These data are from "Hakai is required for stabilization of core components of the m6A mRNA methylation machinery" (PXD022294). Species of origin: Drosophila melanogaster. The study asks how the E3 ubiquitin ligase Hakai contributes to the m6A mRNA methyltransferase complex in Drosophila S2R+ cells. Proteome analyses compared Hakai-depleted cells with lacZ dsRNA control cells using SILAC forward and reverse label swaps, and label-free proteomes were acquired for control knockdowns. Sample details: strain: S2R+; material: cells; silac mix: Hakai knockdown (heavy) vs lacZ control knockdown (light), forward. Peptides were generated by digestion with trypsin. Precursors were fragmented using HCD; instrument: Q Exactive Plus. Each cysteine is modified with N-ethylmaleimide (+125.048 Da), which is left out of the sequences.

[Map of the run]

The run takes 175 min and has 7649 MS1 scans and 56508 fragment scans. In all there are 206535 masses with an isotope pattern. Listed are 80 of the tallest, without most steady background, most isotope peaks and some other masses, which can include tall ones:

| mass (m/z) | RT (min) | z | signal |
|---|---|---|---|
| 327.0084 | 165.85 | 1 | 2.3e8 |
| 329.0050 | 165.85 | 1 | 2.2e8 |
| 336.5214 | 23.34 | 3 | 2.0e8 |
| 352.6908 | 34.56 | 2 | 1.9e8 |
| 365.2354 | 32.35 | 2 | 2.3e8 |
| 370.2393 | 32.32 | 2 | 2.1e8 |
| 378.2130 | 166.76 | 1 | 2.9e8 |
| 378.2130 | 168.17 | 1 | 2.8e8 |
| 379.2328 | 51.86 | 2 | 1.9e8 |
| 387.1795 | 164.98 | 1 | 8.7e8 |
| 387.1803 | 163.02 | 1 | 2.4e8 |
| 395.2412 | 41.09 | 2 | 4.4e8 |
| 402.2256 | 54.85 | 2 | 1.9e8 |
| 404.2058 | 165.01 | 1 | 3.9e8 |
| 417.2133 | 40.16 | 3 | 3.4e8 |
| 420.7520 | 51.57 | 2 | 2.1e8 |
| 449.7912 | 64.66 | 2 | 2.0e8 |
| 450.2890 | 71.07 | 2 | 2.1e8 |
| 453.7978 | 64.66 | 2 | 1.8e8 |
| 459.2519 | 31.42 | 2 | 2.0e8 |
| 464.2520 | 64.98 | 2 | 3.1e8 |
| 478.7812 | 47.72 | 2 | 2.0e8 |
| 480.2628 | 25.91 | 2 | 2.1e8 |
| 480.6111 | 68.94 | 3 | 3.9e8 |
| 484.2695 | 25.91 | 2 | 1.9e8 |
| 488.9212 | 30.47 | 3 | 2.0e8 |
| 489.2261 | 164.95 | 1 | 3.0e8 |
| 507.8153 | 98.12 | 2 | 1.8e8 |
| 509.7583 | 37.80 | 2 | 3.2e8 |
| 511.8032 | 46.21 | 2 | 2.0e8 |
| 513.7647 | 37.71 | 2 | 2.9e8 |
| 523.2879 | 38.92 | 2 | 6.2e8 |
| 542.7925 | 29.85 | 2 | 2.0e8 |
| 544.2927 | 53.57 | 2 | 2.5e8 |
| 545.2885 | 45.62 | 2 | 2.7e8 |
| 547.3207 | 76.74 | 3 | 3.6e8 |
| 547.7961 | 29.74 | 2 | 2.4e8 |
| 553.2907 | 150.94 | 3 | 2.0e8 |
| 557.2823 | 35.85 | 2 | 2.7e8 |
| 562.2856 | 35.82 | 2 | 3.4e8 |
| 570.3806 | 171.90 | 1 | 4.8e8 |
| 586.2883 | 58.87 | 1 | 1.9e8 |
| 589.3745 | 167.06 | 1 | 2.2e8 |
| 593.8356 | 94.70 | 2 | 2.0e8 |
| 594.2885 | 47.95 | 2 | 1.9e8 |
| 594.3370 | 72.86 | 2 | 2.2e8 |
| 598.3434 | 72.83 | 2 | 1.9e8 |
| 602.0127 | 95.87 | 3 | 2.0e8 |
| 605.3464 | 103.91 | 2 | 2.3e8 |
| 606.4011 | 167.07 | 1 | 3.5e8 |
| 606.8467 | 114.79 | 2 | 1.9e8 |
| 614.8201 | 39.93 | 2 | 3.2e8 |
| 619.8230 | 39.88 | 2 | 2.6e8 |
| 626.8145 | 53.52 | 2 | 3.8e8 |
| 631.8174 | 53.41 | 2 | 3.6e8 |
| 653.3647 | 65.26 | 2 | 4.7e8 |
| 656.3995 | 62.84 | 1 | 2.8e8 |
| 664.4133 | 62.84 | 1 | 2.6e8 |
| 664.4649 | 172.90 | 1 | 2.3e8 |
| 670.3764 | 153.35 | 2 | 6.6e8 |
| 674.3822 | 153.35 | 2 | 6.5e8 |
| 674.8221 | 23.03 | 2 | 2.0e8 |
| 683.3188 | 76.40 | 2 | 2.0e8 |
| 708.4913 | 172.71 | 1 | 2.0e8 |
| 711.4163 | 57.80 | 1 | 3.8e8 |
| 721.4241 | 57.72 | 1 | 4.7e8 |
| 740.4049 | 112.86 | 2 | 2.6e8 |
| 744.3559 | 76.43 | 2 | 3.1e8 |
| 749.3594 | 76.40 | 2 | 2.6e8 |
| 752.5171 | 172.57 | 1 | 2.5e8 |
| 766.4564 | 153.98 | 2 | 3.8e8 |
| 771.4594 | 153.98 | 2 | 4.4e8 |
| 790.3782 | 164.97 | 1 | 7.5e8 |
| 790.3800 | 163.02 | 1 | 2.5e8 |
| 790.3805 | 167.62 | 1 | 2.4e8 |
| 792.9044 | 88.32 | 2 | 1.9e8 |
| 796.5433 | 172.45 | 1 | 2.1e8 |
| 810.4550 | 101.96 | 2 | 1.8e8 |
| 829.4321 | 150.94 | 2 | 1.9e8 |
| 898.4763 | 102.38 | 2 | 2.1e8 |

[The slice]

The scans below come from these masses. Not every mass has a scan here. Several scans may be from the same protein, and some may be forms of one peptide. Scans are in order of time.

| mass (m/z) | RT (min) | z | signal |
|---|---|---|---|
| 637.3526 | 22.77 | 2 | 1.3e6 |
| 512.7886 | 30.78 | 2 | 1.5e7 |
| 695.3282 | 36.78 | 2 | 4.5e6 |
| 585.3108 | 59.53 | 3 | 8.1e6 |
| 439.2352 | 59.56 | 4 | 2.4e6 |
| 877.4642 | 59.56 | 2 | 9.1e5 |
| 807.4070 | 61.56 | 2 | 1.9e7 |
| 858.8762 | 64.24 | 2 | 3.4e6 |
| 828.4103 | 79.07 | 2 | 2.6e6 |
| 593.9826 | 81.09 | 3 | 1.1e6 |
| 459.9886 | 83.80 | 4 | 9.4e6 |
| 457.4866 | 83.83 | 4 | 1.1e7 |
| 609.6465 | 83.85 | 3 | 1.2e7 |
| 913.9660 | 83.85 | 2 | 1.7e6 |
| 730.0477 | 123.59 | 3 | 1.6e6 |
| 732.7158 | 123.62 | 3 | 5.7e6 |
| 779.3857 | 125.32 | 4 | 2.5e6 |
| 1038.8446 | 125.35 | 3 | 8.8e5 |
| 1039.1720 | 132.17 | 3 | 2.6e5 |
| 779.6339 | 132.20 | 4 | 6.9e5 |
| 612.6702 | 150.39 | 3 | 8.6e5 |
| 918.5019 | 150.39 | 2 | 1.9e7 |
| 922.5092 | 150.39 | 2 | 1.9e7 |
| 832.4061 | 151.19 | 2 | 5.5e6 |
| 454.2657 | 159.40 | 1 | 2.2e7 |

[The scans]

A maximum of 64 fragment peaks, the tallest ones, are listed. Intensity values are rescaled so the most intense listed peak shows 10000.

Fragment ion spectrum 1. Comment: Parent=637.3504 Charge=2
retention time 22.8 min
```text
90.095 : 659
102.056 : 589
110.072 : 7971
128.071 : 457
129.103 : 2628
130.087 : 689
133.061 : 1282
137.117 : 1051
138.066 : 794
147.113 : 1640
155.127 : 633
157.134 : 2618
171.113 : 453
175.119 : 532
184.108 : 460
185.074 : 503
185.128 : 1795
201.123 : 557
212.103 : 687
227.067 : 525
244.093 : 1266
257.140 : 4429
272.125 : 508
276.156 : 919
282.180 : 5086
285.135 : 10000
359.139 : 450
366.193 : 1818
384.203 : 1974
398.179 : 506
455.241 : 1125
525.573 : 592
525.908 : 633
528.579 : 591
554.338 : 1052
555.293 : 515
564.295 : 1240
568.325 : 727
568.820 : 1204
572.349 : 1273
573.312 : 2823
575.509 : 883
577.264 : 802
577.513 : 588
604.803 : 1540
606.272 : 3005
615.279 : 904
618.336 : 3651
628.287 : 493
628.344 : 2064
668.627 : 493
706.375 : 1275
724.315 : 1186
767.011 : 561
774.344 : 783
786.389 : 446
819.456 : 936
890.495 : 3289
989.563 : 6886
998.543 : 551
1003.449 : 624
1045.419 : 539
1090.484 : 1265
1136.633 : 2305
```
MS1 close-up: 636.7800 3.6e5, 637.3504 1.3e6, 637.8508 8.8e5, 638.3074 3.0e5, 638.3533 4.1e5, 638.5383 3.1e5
Assignment: HFVALSTNKEK
Chance of being right: 0.99
Not ruled out: nothing close
From: Glucose-6-phosphate isomerase (Pgi, P52029)
Interpreted peaks: 102.056 is Imm-E; 110.072 is Imm-H; 129.103 is y_1-H2O; 130.087 is y_1-NH3; 147.113 is y_1; 157.134 is internal AL-CO; 171.113 is internal VA; 185.128 is internal AL; 201.123 is internal LS; 257.140 is a_2; 276.156 is y_2; 285.135 is b_2; 366.193 is b_3-H2O; 384.203 is b_3; 455.241 is b_4; 555.293 is b_10-H2O++; 564.295 is b_10++; 568.325 is b_5; 568.820 is y_10++; 628.344 is p-H2O++; 706.375 is y_6; 819.456 is y_7; 890.495 is y_8; 989.563 is y_9; 998.543 is b_9; 1136.633 is y_10

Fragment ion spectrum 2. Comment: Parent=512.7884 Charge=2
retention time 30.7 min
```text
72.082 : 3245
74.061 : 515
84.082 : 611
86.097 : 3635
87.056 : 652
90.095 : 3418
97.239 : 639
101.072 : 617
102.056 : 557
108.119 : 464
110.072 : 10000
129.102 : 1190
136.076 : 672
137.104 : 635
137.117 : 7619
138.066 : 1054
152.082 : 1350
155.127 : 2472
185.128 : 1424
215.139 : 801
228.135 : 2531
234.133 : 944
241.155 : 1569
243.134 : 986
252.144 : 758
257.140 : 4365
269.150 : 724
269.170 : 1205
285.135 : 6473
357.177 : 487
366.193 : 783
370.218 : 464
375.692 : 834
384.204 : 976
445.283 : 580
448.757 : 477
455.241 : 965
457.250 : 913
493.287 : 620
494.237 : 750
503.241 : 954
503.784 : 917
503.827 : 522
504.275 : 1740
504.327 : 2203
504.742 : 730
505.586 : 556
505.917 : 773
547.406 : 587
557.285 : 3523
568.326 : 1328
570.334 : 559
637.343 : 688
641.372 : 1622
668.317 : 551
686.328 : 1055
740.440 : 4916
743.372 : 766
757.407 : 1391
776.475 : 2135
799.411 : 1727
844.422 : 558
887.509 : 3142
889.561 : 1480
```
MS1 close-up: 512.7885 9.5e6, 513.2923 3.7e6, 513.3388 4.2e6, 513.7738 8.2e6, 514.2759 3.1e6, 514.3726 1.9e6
Compared with scan 1, the neutral mass is about 249.12 Da lighter. Shared peaks include that scan's b_2, b_3, b_4 and b_5. Moved by the same mass: that scan's y_6 to 457.250 (y_4 here), y_7 to 570.334 (y_5 here), y_8 to 641.372 (y_6 here), y_9 to 740.440 (y_7 here), y_10 to 887.509 (y_8 here).
Assignment: HFVALSTNK[+8.0142]
Chance of being right: 0.99
Not ruled out: nothing close
From: Glucose-6-phosphate isomerase (Pgi, P52029)
Interpreted peaks: 72.082 is Imm-V; 74.061 is Imm-T; 86.097 is Imm-L/I; 87.056 is Imm-N; 110.072 is Imm-H; 137.117 is y_1-H2O; 155.127 is y_1; 185.128 is internal AL; 252.144 is y_2-NH3; 257.140 is a_2; 269.170 is y_2; 285.135 is b_2; 366.193 is b_3-H2O; 370.218 is y_3; 384.204 is b_3; 455.241 is b_4; 457.250 is y_4; 503.784 is p-H2O++; 504.275 is p-NH3++; 568.326 is b_5; 570.334 is y_5; 637.343 is b_6-H2O; 641.372 is y_6; 740.440 is y_7; 887.509 is y_8

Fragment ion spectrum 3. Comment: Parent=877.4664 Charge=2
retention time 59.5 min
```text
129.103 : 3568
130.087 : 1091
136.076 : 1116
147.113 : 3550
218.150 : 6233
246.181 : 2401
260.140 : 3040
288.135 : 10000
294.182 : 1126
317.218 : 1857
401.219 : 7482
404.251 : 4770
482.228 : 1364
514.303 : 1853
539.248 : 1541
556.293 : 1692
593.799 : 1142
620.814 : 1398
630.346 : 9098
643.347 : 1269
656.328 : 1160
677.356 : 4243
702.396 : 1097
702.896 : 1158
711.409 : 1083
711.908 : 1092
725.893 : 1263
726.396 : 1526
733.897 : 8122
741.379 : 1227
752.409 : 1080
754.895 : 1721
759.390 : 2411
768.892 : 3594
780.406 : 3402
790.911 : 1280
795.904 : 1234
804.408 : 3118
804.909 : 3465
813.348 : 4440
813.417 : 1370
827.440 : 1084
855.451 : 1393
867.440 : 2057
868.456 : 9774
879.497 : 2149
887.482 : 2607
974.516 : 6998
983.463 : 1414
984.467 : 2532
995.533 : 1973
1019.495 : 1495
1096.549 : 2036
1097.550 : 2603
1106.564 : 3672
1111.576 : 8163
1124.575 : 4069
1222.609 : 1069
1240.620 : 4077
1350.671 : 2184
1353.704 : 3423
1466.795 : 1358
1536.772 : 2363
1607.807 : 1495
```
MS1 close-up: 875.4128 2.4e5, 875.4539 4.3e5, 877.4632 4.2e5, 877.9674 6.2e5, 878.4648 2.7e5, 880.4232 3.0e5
Assignment: TWLLEHSKEPESVAK
Chance of being right: 0.99
Not ruled out: nothing close
From: Glucose-6-phosphate isomerase (Pgi, P52029)
Interpreted peaks: 129.103 is y_1-H2O; 130.087 is y_1-NH3; 147.113 is y_1; 218.150 is y_2; 260.140 is a_2; 288.135 is b_2; 317.218 is y_3; 401.219 is b_3; 404.251 is y_4; 514.303 is b_4; 556.293 is y_10++; 620.814 is y_11++; 630.346 is y_6; 643.347 is b_5; 677.356 is y_12++; 733.897 is y_13++; 741.379 is y_7-H2O; 752.409 is a_6; 759.390 is y_7; 768.892 is b_13++; 780.406 is b_6; 804.408 is b_14++; 804.909 is b_14++ isotope; 867.440 is b_7; 868.456 is p-H2O++; 887.482 is y_8; 974.516 is y_9; 995.533 is b_8; 1106.564 is b_9-H2O; 1111.576 is y_10; 1124.575 is b_9; 1222.609 is y_11-H2O; 1240.620 is y_11; 1350.671 is b_11; 1353.704 is y_12; 1466.795 is y_13; 1536.772 is b_13; 1607.807 is b_14

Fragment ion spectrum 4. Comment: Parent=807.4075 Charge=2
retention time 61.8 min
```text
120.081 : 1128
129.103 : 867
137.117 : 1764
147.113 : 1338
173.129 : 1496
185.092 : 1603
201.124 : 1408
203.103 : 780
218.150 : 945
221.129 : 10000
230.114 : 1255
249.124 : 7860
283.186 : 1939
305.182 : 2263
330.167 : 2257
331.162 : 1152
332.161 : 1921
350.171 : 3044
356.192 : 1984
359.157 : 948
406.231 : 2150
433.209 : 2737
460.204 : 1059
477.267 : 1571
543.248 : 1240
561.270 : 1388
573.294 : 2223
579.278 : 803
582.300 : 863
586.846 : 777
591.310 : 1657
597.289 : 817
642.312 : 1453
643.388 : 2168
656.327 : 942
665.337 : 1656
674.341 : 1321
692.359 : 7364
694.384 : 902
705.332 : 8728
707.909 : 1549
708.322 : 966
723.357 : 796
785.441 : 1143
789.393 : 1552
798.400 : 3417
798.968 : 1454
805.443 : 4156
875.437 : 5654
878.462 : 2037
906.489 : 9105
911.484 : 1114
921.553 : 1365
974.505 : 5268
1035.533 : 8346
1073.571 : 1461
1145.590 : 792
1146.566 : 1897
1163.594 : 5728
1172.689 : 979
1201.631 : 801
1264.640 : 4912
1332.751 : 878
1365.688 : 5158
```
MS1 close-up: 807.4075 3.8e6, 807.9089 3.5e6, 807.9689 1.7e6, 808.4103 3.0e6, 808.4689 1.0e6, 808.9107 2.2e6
Assignment: TFTTQETITNATSAK
Chance of being right: 0.99
Not ruled out: nothing close
From: Glucose-6-phosphate isomerase (Pgi, P52029)
Interpreted peaks: 120.081 is Imm-F; 129.103 is y_1-H2O; 147.113 is y_1; 185.092 is internal TT-H2O; 201.124 is y_2-NH3; 203.103 is internal TT; 218.150 is y_2; 221.129 is a_2; 230.114 is internal TQ; 249.124 is b_2; 305.182 is y_3; 331.162 is internal TTQ; 332.161 is b_3-H2O; 350.171 is b_3; 359.157 is internal TQE; 406.231 is y_4; 433.209 is b_4-H2O; 460.204 is internal TTQE; 477.267 is y_5; 561.270 is b_5-H2O; 579.278 is b_5; 582.300 is y_11++; 591.310 is y_6; 674.341 is y_7-H2O; 692.359 is y_7; 708.322 is b_6; 798.400 is p-H2O++; 805.443 is y_8; 906.489 is y_9; 1035.533 is y_10; 1145.590 is y_11-H2O; 1146.566 is y_11-NH3; 1163.594 is y_11; 1264.640 is y_12; 1365.688 is y_13

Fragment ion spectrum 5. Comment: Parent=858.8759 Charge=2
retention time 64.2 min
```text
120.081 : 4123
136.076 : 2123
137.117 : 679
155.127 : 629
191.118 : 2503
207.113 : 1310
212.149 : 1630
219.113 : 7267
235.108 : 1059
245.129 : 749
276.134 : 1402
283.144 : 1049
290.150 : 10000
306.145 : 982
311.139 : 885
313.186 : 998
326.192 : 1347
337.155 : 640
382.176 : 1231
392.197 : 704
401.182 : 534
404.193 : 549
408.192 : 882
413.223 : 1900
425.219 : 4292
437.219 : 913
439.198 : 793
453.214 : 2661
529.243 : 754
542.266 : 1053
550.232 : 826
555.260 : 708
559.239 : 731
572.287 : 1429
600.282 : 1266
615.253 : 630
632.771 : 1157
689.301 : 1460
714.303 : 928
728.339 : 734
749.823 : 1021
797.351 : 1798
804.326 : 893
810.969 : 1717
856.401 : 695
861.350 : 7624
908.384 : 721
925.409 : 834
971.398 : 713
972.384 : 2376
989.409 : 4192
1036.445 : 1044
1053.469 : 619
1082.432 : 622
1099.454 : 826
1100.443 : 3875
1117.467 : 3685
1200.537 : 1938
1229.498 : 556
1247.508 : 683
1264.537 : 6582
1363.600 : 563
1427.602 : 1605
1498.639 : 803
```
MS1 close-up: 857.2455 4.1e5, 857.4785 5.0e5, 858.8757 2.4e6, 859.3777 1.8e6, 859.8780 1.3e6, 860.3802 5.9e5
Assignment: FAAYFQQGDM[+15.9949]ESNGK[+8.0142]
Chance of being right: 0.99
Not ruled out: nothing close
From: Glucose-6-phosphate isomerase (Pgi, P52029)
Interpreted peaks: 120.081 is Imm-F; 136.076 is Imm-Y; 137.117 is y_1-H2O; 155.127 is y_1; 191.118 is a_2; 207.113 is internal AY-CO; 212.149 is y_2; 219.113 is b_2; 235.108 is internal AY; 276.134 is internal FQ; 283.144 is internal YF-CO; 290.150 is b_3; 306.145 is internal AAY; 311.139 is internal YF; 326.192 is y_3; 382.176 is internal AYF; 404.193 is internal FQQ; 413.223 is y_4; 425.219 is a_4; 439.198 is internal YFQ; 453.214 is b_4; 542.266 is y_5; 550.232 is y_10-H2O++; 559.239 is y_10++; 572.287 is a_5; 600.282 is b_5; 632.771 is y_11++; 689.301 is y_6; 714.303 is y_12++; 728.339 is b_6; 749.823 is y_13++; 797.351 is y_8-CH4SO; 804.326 is y_7; 856.401 is b_7; 861.350 is y_8; 925.409 is y_9-CH4SO; 971.398 is y_9-H2O; 972.384 is y_9-NH3; 989.409 is y_9; 1053.469 is y_10-CH4SO; 1099.454 is y_10-H2O; 1100.443 is y_10-NH3; 1117.467 is y_10; 1200.537 is y_11-CH4SO; 1247.508 is y_11-NH3; 1264.537 is y_11; 1363.600 is y_12-CH4SO; 1427.602 is y_12; 1498.639 is y_13

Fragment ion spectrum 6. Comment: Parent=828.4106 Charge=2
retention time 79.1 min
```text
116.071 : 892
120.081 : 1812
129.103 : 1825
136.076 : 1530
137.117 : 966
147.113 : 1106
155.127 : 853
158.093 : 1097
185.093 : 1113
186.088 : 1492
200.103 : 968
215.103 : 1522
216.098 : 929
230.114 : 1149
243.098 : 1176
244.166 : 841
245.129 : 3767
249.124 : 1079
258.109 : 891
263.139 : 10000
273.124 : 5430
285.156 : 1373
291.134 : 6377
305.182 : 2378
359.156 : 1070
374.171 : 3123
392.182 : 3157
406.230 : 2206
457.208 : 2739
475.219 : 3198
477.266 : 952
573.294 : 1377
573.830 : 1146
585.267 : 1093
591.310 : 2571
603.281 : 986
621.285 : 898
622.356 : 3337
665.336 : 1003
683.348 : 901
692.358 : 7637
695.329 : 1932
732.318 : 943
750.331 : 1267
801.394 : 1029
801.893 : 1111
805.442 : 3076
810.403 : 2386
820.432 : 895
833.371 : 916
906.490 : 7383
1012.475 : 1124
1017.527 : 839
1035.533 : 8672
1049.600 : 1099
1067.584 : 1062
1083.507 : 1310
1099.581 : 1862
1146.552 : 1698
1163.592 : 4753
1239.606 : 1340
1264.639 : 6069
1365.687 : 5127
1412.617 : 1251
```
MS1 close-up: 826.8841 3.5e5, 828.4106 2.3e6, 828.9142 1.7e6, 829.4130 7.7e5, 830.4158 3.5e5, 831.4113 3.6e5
Compared with scan 4, the neutral mass is about 42.01 Da heavier. The peaks in common include scan 4's y_6, y_7, y_8, y_9, y_10, y_11, y_12 and y_13. Moved by the same mass: scan 4's b_2 to 291.134, b_3 to 392.182, b_5 to 621.285, b_6 to 750.331.
Assignment: [+42.0106]-TFTTQETITNATSAK
Chance of being right: 0.70
Not ruled out: nothing close
From: Glucose-6-phosphate isomerase (Pgi, P52029), if the peptide is right
Interpreted peaks: 116.071 is a_1; 120.081 is Imm-F; 129.103 is y_1-H2O; 147.113 is y_1; 158.093 is internal NA-CO; 186.088 is internal NA; 216.098 is internal TN; 230.114 is internal TQ; 249.124 is internal FT; 258.109 is internal QE; 263.139 is a_2; 273.124 is b_2-H2O; 291.134 is b_2; 305.182 is y_3; 359.156 is internal TQE; 374.171 is b_3-H2O; 392.182 is b_3; 406.230 is y_4; 475.219 is b_4-H2O; 477.266 is y_5; 573.294 is y_6-H2O; 591.310 is y_6; 603.281 is b_5-H2O; 621.285 is b_5; 683.348 is y_13++; 692.358 is y_7; 732.318 is b_6-H2O; 750.331 is b_6; 805.442 is y_8; 833.371 is b_7-H2O; 906.490 is y_9; 1017.527 is y_10-H2O; 1035.533 is y_10; 1163.592 is y_11; 1264.639 is y_12; 1365.687 is y_13

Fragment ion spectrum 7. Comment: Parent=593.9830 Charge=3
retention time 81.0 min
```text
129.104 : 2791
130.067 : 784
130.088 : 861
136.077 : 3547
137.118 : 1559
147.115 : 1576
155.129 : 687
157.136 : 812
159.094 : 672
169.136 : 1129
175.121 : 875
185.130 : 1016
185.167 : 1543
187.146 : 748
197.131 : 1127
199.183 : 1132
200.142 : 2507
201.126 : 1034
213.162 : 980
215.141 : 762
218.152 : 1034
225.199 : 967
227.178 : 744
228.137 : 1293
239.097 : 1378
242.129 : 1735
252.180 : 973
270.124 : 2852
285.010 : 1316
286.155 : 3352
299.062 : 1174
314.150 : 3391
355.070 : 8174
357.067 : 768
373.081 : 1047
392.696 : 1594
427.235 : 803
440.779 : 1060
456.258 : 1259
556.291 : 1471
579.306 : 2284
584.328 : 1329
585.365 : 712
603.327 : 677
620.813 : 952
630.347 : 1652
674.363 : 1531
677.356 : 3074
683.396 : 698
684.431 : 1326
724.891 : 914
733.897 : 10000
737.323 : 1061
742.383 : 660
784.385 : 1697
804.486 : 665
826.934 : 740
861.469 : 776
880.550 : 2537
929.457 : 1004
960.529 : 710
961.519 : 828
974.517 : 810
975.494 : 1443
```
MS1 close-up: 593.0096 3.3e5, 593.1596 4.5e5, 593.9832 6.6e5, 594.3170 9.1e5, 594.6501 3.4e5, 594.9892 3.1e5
Against scan 3, this peptide measures about 26.01 Da heavier. Shared peaks include scan 3's y_1, y_2, y_6, y_9, y_10++, y_11++, y_12++ and y_13++. Moved by the same mass: scan 3's b_2 to 314.150, b_3 to 427.235.
Assignment: [+26.0157]-TWLLEHSKEPESVAK
Chance of being right: 0.60
Not ruled out: nothing close
From: Glucose-6-phosphate isomerase (Pgi, P52029), if the peptide is right
Interpreted peaks: 129.104 is y_1-H2O; 130.088 is y_1-NH3; 147.115 is y_1; 159.094 is Imm-W; 200.142 is y_2-H2O; 201.126 is y_2-NH3; 218.152 is y_2; 286.155 is a_2; 314.150 is b_2; 427.235 is b_3; 556.291 is y_10++; 620.813 is y_11++; 630.347 is y_6; 677.356 is y_12++; 724.891 is y_13-H2O++; 733.897 is y_13++; 826.934 is y_14++; 974.517 is y_9

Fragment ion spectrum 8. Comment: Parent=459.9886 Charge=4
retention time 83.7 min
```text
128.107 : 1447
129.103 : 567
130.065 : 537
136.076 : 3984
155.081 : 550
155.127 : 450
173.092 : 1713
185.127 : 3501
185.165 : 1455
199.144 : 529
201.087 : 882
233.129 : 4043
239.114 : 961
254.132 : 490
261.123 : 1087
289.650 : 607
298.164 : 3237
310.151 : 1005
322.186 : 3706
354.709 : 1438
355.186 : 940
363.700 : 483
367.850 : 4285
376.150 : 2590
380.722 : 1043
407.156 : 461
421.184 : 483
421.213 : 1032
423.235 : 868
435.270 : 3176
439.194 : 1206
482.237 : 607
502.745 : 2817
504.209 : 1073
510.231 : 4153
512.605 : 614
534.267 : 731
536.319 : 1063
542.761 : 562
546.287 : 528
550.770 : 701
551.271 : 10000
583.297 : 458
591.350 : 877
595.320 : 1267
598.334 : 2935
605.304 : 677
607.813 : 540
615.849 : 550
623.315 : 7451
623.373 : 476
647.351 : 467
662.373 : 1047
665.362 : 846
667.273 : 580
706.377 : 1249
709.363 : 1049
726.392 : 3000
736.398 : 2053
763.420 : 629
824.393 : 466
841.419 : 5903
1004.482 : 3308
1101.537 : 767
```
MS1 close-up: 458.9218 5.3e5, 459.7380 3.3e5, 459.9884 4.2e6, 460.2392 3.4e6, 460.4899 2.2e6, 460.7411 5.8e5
Assignment: AETHALLPYDQYLHR[+10.0083]
Chance of being right: 0.99
Not ruled out: nothing close
From: Glucose-6-phosphate isomerase (Pgi, P52029)
Interpreted peaks: 136.076 is Imm-Y; 173.092 is a_2; 185.127 is y_1; 201.087 is b_2; 233.129 is internal PY-CO; 239.114 is internal TH; 261.123 is internal PY; 310.151 is internal THA; 322.186 is y_2; 355.186 is y_5-NH3++; 363.700 is y_5++; 367.850 is y_8+++; 376.150 is internal PYD; 407.156 is internal YDQ; 421.184 is b_4-H2O; 421.213 is y_6++; 423.235 is internal THAL; 435.270 is y_3; 439.194 is b_4; 482.237 is a_5; 502.745 is y_7++; 504.209 is internal PYDQ; 510.231 is b_5; 512.605 is y_12+++; 542.761 is y_8-NH3++; 546.287 is y_13+++; 551.271 is y_8++; 595.320 is a_6; 598.334 is y_4; 605.304 is b_6-H2O; 607.813 is y_9++; 623.315 is b_6; 667.273 is internal PYDQY; 709.363 is y_5-NH3; 726.392 is y_5; 736.398 is b_7; 824.393 is y_6-NH3; 841.419 is y_6; 1004.482 is y_7; 1101.537 is y_8

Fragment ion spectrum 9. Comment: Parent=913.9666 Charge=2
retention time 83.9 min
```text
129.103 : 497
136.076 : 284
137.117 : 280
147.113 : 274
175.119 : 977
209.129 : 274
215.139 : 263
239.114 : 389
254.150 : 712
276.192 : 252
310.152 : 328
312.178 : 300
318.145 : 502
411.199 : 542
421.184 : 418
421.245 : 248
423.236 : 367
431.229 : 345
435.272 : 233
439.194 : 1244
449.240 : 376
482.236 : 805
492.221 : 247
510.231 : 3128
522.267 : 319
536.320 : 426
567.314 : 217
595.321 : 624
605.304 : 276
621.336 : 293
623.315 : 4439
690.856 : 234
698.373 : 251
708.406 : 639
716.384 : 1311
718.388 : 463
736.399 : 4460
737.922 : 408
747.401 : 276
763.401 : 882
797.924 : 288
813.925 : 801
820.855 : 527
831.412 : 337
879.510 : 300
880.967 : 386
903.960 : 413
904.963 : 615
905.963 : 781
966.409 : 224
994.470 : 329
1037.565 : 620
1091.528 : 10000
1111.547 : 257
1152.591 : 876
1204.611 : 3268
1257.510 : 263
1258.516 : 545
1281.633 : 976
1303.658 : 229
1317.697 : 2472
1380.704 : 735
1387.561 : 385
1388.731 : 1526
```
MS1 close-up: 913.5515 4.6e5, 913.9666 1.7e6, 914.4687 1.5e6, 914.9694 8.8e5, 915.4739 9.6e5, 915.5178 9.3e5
Against scan 8, the neutral mass is about 10.01 Da lighter. Recurring here: scan 8's b_4, b_5, b_6 and b_7. Moved by the same mass: that scan's y_1 to 175.119, y_2 to 312.178, y_5 to 716.384, y_6 to 831.412, y_7 to 994.470.
Assignment: AETHALLPYDQYLHR
Chance of being right: 0.99
Not ruled out: nothing close
From: Glucose-6-phosphate isomerase (Pgi, P52029)
Interpreted peaks: 136.076 is Imm-Y; 175.119 is y_1; 239.114 is internal TH; 310.152 is internal THA; 312.178 is y_2; 411.199 is a_4; 421.184 is b_4-H2O; 423.236 is internal THAL; 435.272 is internal HALL; 439.194 is b_4; 482.236 is a_5; 492.221 is b_5-H2O; 510.231 is b_5; 595.321 is a_6; 605.304 is b_6-H2O; 623.315 is b_6; 708.406 is a_7; 716.384 is y_5; 718.388 is b_7-H2O; 736.399 is b_7; 763.401 is y_12++; 813.925 is y_13++; 831.412 is y_6; 904.963 is p-H2O++; 994.470 is y_7; 1091.528 is y_8; 1111.547 is b_10; 1204.611 is y_9; 1317.697 is y_10; 1388.731 is y_11

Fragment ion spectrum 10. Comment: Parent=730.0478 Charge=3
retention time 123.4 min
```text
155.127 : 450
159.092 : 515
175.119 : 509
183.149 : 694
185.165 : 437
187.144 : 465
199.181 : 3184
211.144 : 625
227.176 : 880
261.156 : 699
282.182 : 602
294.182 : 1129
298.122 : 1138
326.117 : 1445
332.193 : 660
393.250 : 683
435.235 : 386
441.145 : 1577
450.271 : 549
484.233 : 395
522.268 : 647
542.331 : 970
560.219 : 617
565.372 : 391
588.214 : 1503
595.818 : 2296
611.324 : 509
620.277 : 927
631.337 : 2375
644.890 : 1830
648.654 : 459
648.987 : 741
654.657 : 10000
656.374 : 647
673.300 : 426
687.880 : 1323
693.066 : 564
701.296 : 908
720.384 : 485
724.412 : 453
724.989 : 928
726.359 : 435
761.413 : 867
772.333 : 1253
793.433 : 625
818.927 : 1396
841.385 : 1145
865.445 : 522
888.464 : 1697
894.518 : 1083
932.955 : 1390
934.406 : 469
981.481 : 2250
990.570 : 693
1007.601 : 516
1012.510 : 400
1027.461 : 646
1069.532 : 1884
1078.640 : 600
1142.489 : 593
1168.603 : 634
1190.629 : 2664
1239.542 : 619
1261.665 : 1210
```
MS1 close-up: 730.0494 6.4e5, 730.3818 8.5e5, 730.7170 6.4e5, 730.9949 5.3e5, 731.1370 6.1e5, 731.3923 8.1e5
Assignment: LIPCDFIAPAQTHNPIAGGK
Chance of being right: 0.99
Not ruled out: nothing close
From: Glucose-6-phosphate isomerase (Pgi, P52029)
Interpreted peaks: 199.181 is a_2; 227.176 is b_2; 261.156 is y_3; 282.182 is internal IAP; 332.193 is y_4; 441.145 is internal PCD; 542.331 is y_6; 588.214 is internal PCDF; 595.818 is y_12++; 631.337 is y_13++; 654.657 is y_18+++; 656.374 is y_7; 687.880 is y_14++; 701.296 is internal PCDFI; 761.413 is y_15++; 772.333 is internal PCDFIA; 793.433 is y_8; 818.927 is y_16++; 932.955 is y_17++; 981.481 is y_18++; 1012.510 is b_19-H2O++; 1190.629 is y_12; 1261.665 is y_13

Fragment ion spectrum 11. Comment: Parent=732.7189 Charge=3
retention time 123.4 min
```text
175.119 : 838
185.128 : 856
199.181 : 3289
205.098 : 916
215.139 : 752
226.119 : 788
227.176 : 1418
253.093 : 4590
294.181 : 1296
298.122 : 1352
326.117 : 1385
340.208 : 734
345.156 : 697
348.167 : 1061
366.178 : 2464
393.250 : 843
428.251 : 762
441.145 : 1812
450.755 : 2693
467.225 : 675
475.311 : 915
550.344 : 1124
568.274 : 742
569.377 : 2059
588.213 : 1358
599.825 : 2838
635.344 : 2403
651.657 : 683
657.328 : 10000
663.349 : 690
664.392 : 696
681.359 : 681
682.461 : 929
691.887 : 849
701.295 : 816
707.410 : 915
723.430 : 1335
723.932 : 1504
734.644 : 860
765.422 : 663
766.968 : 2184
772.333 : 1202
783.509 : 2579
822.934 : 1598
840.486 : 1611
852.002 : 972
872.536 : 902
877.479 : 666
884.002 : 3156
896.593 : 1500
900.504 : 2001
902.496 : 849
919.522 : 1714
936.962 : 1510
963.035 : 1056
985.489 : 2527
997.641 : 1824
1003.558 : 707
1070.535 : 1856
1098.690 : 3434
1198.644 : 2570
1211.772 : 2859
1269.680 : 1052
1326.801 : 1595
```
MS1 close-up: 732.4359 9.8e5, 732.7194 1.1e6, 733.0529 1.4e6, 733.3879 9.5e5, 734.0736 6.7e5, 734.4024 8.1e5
Relative to scan 10, the neutral mass is about 8.01 Da heavier. The peaks in common include scan 10's b_2. Shifted by that mass, divided by the ion's charge: scan 10's y_4 to 340.208, y_6 to 550.344, y_7 to 664.392, y_12 to 1198.644, y_12++ to 599.825.
Assignment: LIPCDFIAPAQTHNPIAGGK[+8.0142]
Chance of being right: 0.99
Not ruled out: nothing close
From: Glucose-6-phosphate isomerase (Pgi, P52029)
Interpreted peaks: 199.181 is a_2; 227.176 is b_2; 340.208 is y_4; 441.145 is internal PCD; 550.344 is y_6; 588.213 is internal PCDF; 599.825 is y_12++; 635.344 is y_13++; 657.328 is y_18+++; 664.392 is y_7; 691.887 is y_14++; 701.295 is internal PCDFI; 765.422 is y_15++; 772.333 is internal PCDFIA; 822.934 is y_16++; 902.496 is y_9; 936.962 is y_17++; 985.489 is y_18++; 1198.644 is y_12; 1269.680 is y_13

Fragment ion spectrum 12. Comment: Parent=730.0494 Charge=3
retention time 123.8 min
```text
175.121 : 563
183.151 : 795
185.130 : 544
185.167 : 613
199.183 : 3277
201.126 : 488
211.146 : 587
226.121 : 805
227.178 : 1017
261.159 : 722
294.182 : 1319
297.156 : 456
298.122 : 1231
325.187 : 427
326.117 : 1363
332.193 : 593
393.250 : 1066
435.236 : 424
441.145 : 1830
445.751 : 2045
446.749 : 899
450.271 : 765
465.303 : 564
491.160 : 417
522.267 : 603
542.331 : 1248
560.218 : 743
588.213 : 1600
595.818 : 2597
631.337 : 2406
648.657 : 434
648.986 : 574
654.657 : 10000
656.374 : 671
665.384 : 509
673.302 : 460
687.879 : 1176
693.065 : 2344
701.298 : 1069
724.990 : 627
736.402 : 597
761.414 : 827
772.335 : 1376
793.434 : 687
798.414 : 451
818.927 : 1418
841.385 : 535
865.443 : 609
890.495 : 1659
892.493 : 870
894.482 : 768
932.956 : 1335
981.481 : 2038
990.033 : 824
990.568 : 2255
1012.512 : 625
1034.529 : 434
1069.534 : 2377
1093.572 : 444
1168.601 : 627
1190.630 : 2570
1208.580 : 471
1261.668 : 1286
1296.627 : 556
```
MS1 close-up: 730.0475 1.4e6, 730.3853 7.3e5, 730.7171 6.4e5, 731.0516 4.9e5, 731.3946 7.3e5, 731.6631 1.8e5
Same precursor as scan 10 and at about the same time. The peaks in common include that scan's y_13, y_13++, y_14++, y_15++, y_16++, y_17++, y_18++ and y_18+++.
Assignment: LIPCDFIAPAQTHNPIAGGK
Chance of being right: 0.99
Not ruled out: nothing close
From: Glucose-6-phosphate isomerase (Pgi, P52029)
Interpreted peaks: 199.183 is a_2; 227.178 is b_2; 261.159 is y_3; 297.156 is internal PAQ; 325.187 is internal NPI; 332.193 is y_4; 441.145 is internal PCD; 491.160 is internal CDF; 542.331 is y_6; 588.213 is internal PCDF; 595.818 is y_12++; 631.337 is y_13++; 654.657 is y_18+++; 656.374 is y_7; 687.879 is y_14++; 701.298 is internal PCDFI; 761.414 is y_15++; 772.335 is internal PCDFIA; 793.434 is y_8; 818.927 is y_16++; 894.482 is y_9; 932.956 is y_17++; 981.481 is y_18++; 1012.512 is b_19-H2O++; 1093.572 is y_11; 1190.630 is y_12; 1261.668 is y_13

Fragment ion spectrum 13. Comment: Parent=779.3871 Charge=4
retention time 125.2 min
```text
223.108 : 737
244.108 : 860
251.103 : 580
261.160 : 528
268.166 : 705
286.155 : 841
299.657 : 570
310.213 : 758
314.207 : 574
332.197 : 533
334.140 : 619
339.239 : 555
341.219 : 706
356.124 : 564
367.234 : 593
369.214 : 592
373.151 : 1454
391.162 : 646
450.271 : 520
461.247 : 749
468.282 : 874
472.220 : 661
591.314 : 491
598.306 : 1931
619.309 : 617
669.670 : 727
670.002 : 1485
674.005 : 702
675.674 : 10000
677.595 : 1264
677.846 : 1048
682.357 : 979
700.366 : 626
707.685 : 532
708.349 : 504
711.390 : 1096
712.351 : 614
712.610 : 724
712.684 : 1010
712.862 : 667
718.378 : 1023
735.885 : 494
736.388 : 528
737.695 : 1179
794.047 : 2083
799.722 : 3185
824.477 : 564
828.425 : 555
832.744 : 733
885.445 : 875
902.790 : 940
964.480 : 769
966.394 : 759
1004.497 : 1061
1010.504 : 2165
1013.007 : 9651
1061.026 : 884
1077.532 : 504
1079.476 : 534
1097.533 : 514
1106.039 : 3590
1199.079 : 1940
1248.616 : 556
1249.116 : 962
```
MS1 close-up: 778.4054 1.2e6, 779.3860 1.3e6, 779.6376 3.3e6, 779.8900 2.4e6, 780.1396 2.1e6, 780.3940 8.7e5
Assignment: YSTGPIVWGEPGTNGQHAFYQLIHQGTR
Chance of being right: 0.99
Not ruled out: nothing close
From: Glucose-6-phosphate isomerase (Pgi, P52029)
Interpreted peaks: 223.108 is a_2; 244.108 is internal WG; 251.103 is b_2; 268.166 is internal GPI; 286.155 is internal VW; 299.657 is y_5++; 310.213 is internal PIV; 334.140 is b_3-H2O; 367.234 is internal GPIV; 369.214 is internal TGPI; 373.151 is internal WGE; 391.162 is b_4-H2O; 461.247 is y_4; 472.220 is internal VWGE; 591.314 is a_6; 598.306 is y_5; 619.309 is b_6; 675.674 is y_18+++; 682.357 is internal PIVWGE; 700.366 is b_7-H2O; 711.390 is y_6; 718.378 is b_7; 735.885 is y_12++; 736.388 is y_12++ isotope; 737.695 is y_20+++; 799.722 is y_21+++; 824.477 is y_7; 828.425 is y_14++; 832.744 is y_22+++; 885.445 is y_15++; 902.790 is y_24+++; 964.480 is y_17++; 1004.497 is y_18-NH3++; 1013.007 is y_18++; 1077.532 is y_19++; 1097.533 is y_20-NH3++; 1106.039 is y_20++; 1199.079 is y_21++; 1248.616 is y_22++; 1249.116 is y_22++ isotope

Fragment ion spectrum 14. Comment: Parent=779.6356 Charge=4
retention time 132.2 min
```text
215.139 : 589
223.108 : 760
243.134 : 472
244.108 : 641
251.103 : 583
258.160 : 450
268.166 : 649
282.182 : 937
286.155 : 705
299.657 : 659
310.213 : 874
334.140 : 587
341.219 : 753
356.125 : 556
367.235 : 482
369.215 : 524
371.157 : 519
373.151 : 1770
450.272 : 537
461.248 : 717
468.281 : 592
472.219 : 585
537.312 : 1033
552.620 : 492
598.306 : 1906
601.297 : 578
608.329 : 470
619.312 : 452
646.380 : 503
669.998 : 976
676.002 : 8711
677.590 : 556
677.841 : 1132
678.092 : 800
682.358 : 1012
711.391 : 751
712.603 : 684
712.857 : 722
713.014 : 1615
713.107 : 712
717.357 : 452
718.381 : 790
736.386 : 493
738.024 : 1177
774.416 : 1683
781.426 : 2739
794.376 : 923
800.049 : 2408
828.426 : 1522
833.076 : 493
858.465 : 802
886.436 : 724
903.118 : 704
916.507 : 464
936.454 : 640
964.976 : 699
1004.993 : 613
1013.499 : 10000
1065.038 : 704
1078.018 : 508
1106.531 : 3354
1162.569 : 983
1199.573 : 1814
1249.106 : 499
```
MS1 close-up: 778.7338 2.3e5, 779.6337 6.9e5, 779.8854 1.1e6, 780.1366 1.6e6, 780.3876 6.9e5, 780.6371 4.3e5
Relative to scan 13, the neutral mass is about 0.99 Da heavier. Recurring here: scan 13's b_2, b_6, b_7, y_4, y_5, y_5++, y_6 and y_14++. Moved by the same mass, divided by the ion's charge: that scan's y_17++ to 964.976, y_18++ to 1013.499, y_18+++ to 676.002, y_19++ to 1078.018, y_20++ to 1106.531.
Assignment: YSTGPIVWGEPGTN[+0.9840]GQHAFYQLIHQGTR
Chance of being right: 0.85
Not ruled out: nothing close
From: Glucose-6-phosphate isomerase (Pgi, P52029)
Interpreted peaks: 223.108 is a_2; 244.108 is internal WG; 251.103 is b_2; 258.160 is internal VW-CO; 268.166 is internal GPI; 286.155 is internal VW; 299.657 is y_5++; 310.213 is internal PIV; 334.140 is b_3-H2O; 367.235 is internal GPIV; 369.215 is internal TGPI; 371.157 is internal PGTN[+0.9840]; 373.151 is internal WGE; 461.248 is y_4; 472.219 is internal VWGE; 552.620 is y_14+++; 598.306 is y_5; 601.297 is b_6-H2O; 619.312 is b_6; 676.002 is y_18+++; 682.358 is internal PIVWGE; 711.391 is y_6; 718.381 is b_7; 738.024 is y_20+++; 800.049 is y_21+++; 828.426 is y_14++; 833.076 is y_22+++; 903.118 is y_24+++; 936.454 is y_16++; 964.976 is y_17++; 1004.993 is y_18-NH3++; 1013.499 is y_18++; 1078.018 is y_19++; 1106.531 is y_20++; 1199.573 is y_21++; 1249.106 is y_22++

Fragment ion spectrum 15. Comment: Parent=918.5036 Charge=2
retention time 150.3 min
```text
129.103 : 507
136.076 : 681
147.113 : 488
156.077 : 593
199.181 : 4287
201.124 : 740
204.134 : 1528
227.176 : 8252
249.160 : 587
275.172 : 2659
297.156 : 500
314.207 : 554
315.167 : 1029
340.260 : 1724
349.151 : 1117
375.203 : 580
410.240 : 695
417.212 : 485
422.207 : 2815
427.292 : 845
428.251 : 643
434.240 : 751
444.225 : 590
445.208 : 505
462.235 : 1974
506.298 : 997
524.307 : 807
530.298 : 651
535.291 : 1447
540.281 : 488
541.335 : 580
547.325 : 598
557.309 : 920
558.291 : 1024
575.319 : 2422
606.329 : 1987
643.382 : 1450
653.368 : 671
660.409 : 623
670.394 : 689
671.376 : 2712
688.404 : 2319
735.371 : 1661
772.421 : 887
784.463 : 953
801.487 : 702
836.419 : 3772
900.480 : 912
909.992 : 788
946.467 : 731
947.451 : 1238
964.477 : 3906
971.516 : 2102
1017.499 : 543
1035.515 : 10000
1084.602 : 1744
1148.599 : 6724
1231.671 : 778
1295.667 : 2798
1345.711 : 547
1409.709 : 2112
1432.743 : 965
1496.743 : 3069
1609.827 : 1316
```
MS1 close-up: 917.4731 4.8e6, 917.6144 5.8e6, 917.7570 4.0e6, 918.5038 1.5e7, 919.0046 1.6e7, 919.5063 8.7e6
Assignment: ILLSNFLAQTEALM[+15.9949]AGK
Chance of being right: 0.99
Not ruled out: nothing close
From: Glucose-6-phosphate isomerase (Pgi, P52029)
Interpreted peaks: 129.103 is y_1-H2O; 147.113 is y_1; 199.181 is a_2; 201.124 is internal LS; 204.134 is y_2; 227.176 is b_2; 275.172 is y_3; 297.156 is internal LSN-H2O; 314.207 is internal LLS; 315.167 is internal LSN; 340.260 is b_3; 349.151 is internal SNF; 375.203 is internal NFL; 422.207 is y_4; 427.292 is b_4; 428.251 is internal LLSN; 462.235 is internal LSNF; 524.307 is b_5-NH3; 535.291 is y_5; 541.335 is b_5; 606.329 is y_6; 660.409 is a_6; 670.394 is b_6-H2O; 671.376 is b_6-NH3; 688.404 is b_6; 735.371 is y_7; 772.421 is y_8-CH4SO; 784.463 is b_7-NH3; 801.487 is b_7; 836.419 is y_8; 900.480 is y_9-CH4SO; 909.992 is p-NH3++; 946.467 is y_9-H2O; 947.451 is y_9-NH3; 964.477 is y_9; 971.516 is y_10-CH4SO; 1017.499 is y_10-H2O; 1035.515 is y_10; 1084.602 is b_10-NH3; 1148.599 is y_11; 1231.671 is y_12-CH4SO; 1295.667 is y_12; 1345.711 is y_13-CH4SO; 1409.709 is y_13; 1432.743 is y_14-CH4SO; 1496.743 is y_14; 1609.827 is y_15

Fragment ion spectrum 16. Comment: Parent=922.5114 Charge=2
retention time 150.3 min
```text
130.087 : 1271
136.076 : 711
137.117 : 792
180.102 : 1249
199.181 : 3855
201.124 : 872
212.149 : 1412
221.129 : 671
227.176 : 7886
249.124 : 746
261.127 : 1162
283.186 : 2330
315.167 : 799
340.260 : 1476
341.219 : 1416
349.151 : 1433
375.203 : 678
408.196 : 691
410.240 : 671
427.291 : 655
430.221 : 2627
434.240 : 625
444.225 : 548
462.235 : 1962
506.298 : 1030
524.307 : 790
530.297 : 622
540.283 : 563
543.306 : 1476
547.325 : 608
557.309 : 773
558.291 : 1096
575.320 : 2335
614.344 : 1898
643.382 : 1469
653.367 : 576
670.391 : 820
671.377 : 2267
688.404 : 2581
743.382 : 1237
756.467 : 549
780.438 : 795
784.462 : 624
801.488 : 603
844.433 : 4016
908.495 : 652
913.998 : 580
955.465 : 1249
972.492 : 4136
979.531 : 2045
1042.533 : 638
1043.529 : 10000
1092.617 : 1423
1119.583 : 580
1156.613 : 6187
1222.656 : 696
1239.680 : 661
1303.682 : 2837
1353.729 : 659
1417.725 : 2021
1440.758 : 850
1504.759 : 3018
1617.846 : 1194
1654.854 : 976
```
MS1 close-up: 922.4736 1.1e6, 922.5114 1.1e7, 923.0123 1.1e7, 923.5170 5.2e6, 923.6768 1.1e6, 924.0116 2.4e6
Against scan 15, this peptide measures about 8.02 Da heavier. Recurring here: scan 15's b_2, b_3, b_4, b_6 and b_7. Shifted by that mass: scan 15's y_2 to 212.149, y_3 to 283.186, y_4 to 430.221, y_5 to 543.306, y_6 to 614.344.
Assignment: ILLSNFLAQTEALM[+15.9949]AGK[+8.0142]
Chance of being right: 0.99
Not ruled out: nothing close
From: Glucose-6-phosphate isomerase (Pgi, P52029)
Interpreted peaks: 137.117 is y_1-H2O; 199.181 is a_2; 201.124 is internal LS; 212.149 is y_2; 227.176 is b_2; 261.127 is internal LM[+15.9949]; 283.186 is y_3; 315.167 is internal LSN; 340.260 is b_3; 349.151 is internal SNF; 375.203 is internal NFL; 427.291 is b_4; 430.221 is y_4; 462.235 is internal LSNF; 524.307 is b_5-NH3; 543.306 is y_5; 614.344 is y_6; 670.391 is b_6-H2O; 671.377 is b_6-NH3; 688.404 is b_6; 743.382 is y_7; 780.438 is y_8-CH4SO; 784.462 is b_7-NH3; 801.488 is b_7; 844.433 is y_8; 908.495 is y_9-CH4SO; 913.998 is p-NH3++; 955.465 is y_9-NH3; 972.492 is y_9; 979.531 is y_10-CH4SO; 1043.529 is y_10; 1092.617 is y_11-CH4SO; 1156.613 is y_11; 1239.680 is y_12-CH4SO; 1303.682 is y_12; 1353.729 is y_13-CH4SO; 1417.725 is y_13; 1440.758 is y_14-CH4SO; 1504.759 is y_14; 1617.846 is y_15

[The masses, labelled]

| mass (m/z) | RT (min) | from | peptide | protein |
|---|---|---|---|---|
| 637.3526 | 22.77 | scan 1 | HFVALSTNKEK | Pgi |
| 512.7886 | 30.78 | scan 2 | HFVALSTNK[+8.0142] | Pgi |
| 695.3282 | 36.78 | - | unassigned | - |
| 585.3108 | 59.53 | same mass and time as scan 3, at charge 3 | TWLLEHSKEPESVAK | Pgi |
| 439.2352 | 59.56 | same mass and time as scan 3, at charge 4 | TWLLEHSKEPESVAK | Pgi |
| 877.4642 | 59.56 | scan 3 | TWLLEHSKEPESVAK | Pgi |
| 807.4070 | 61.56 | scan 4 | TFTTQETITNATSAK | Pgi |
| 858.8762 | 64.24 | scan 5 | FAAYFQQGDM[+15.9949]ESNGK[+8.0142] | Pgi |
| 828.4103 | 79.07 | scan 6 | [+42.0106]-TFTTQETITNATSAK (uncertain) | Pgi, if the peptide is right |
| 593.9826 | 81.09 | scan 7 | [+26.0157]-TWLLEHSKEPESVAK (uncertain) | Pgi, if the peptide is right |
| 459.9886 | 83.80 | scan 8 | AETHALLPYDQYLHR[+10.0083] | Pgi |
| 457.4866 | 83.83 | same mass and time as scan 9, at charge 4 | AETHALLPYDQYLHR | Pgi |
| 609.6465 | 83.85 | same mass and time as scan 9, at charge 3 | AETHALLPYDQYLHR | Pgi |
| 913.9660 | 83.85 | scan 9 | AETHALLPYDQYLHR | Pgi |
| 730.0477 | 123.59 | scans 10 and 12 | LIPCDFIAPAQTHNPIAGGK | Pgi |
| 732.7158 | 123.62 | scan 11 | LIPCDFIAPAQTHNPIAGGK[+8.0142] | Pgi |
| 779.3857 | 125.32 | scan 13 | YSTGPIVWGEPGTNGQHAFYQLIHQGTR | Pgi |
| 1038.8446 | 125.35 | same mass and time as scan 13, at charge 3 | YSTGPIVWGEPGTNGQHAFYQLIHQGTR | Pgi |
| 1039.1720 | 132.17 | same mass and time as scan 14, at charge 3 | YSTGPIVWGEPGTN[+0.9840]GQHAFYQLIHQGTR | Pgi |
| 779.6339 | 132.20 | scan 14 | YSTGPIVWGEPGTN[+0.9840]GQHAFYQLIHQGTR | Pgi |
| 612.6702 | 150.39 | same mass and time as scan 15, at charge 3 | ILLSNFLAQTEALM[+15.9949]AGK | Pgi |
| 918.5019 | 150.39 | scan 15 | ILLSNFLAQTEALM[+15.9949]AGK | Pgi |
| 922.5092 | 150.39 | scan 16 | ILLSNFLAQTEALM[+15.9949]AGK[+8.0142] | Pgi |
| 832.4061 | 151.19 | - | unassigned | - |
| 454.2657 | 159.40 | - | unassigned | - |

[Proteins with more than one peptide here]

- Scans 1, 2, 3, 4, 5, 8, 9, 10, 11, 12, 13, 14, 15 and 16: 9 peptides of Glucose-6-phosphate isomerase (Pgi, P52029). These scans cover residues 216-256, 337-366, 377-424 and 428-444 of its 558 residues. Scans 6 and 7 may belong here too.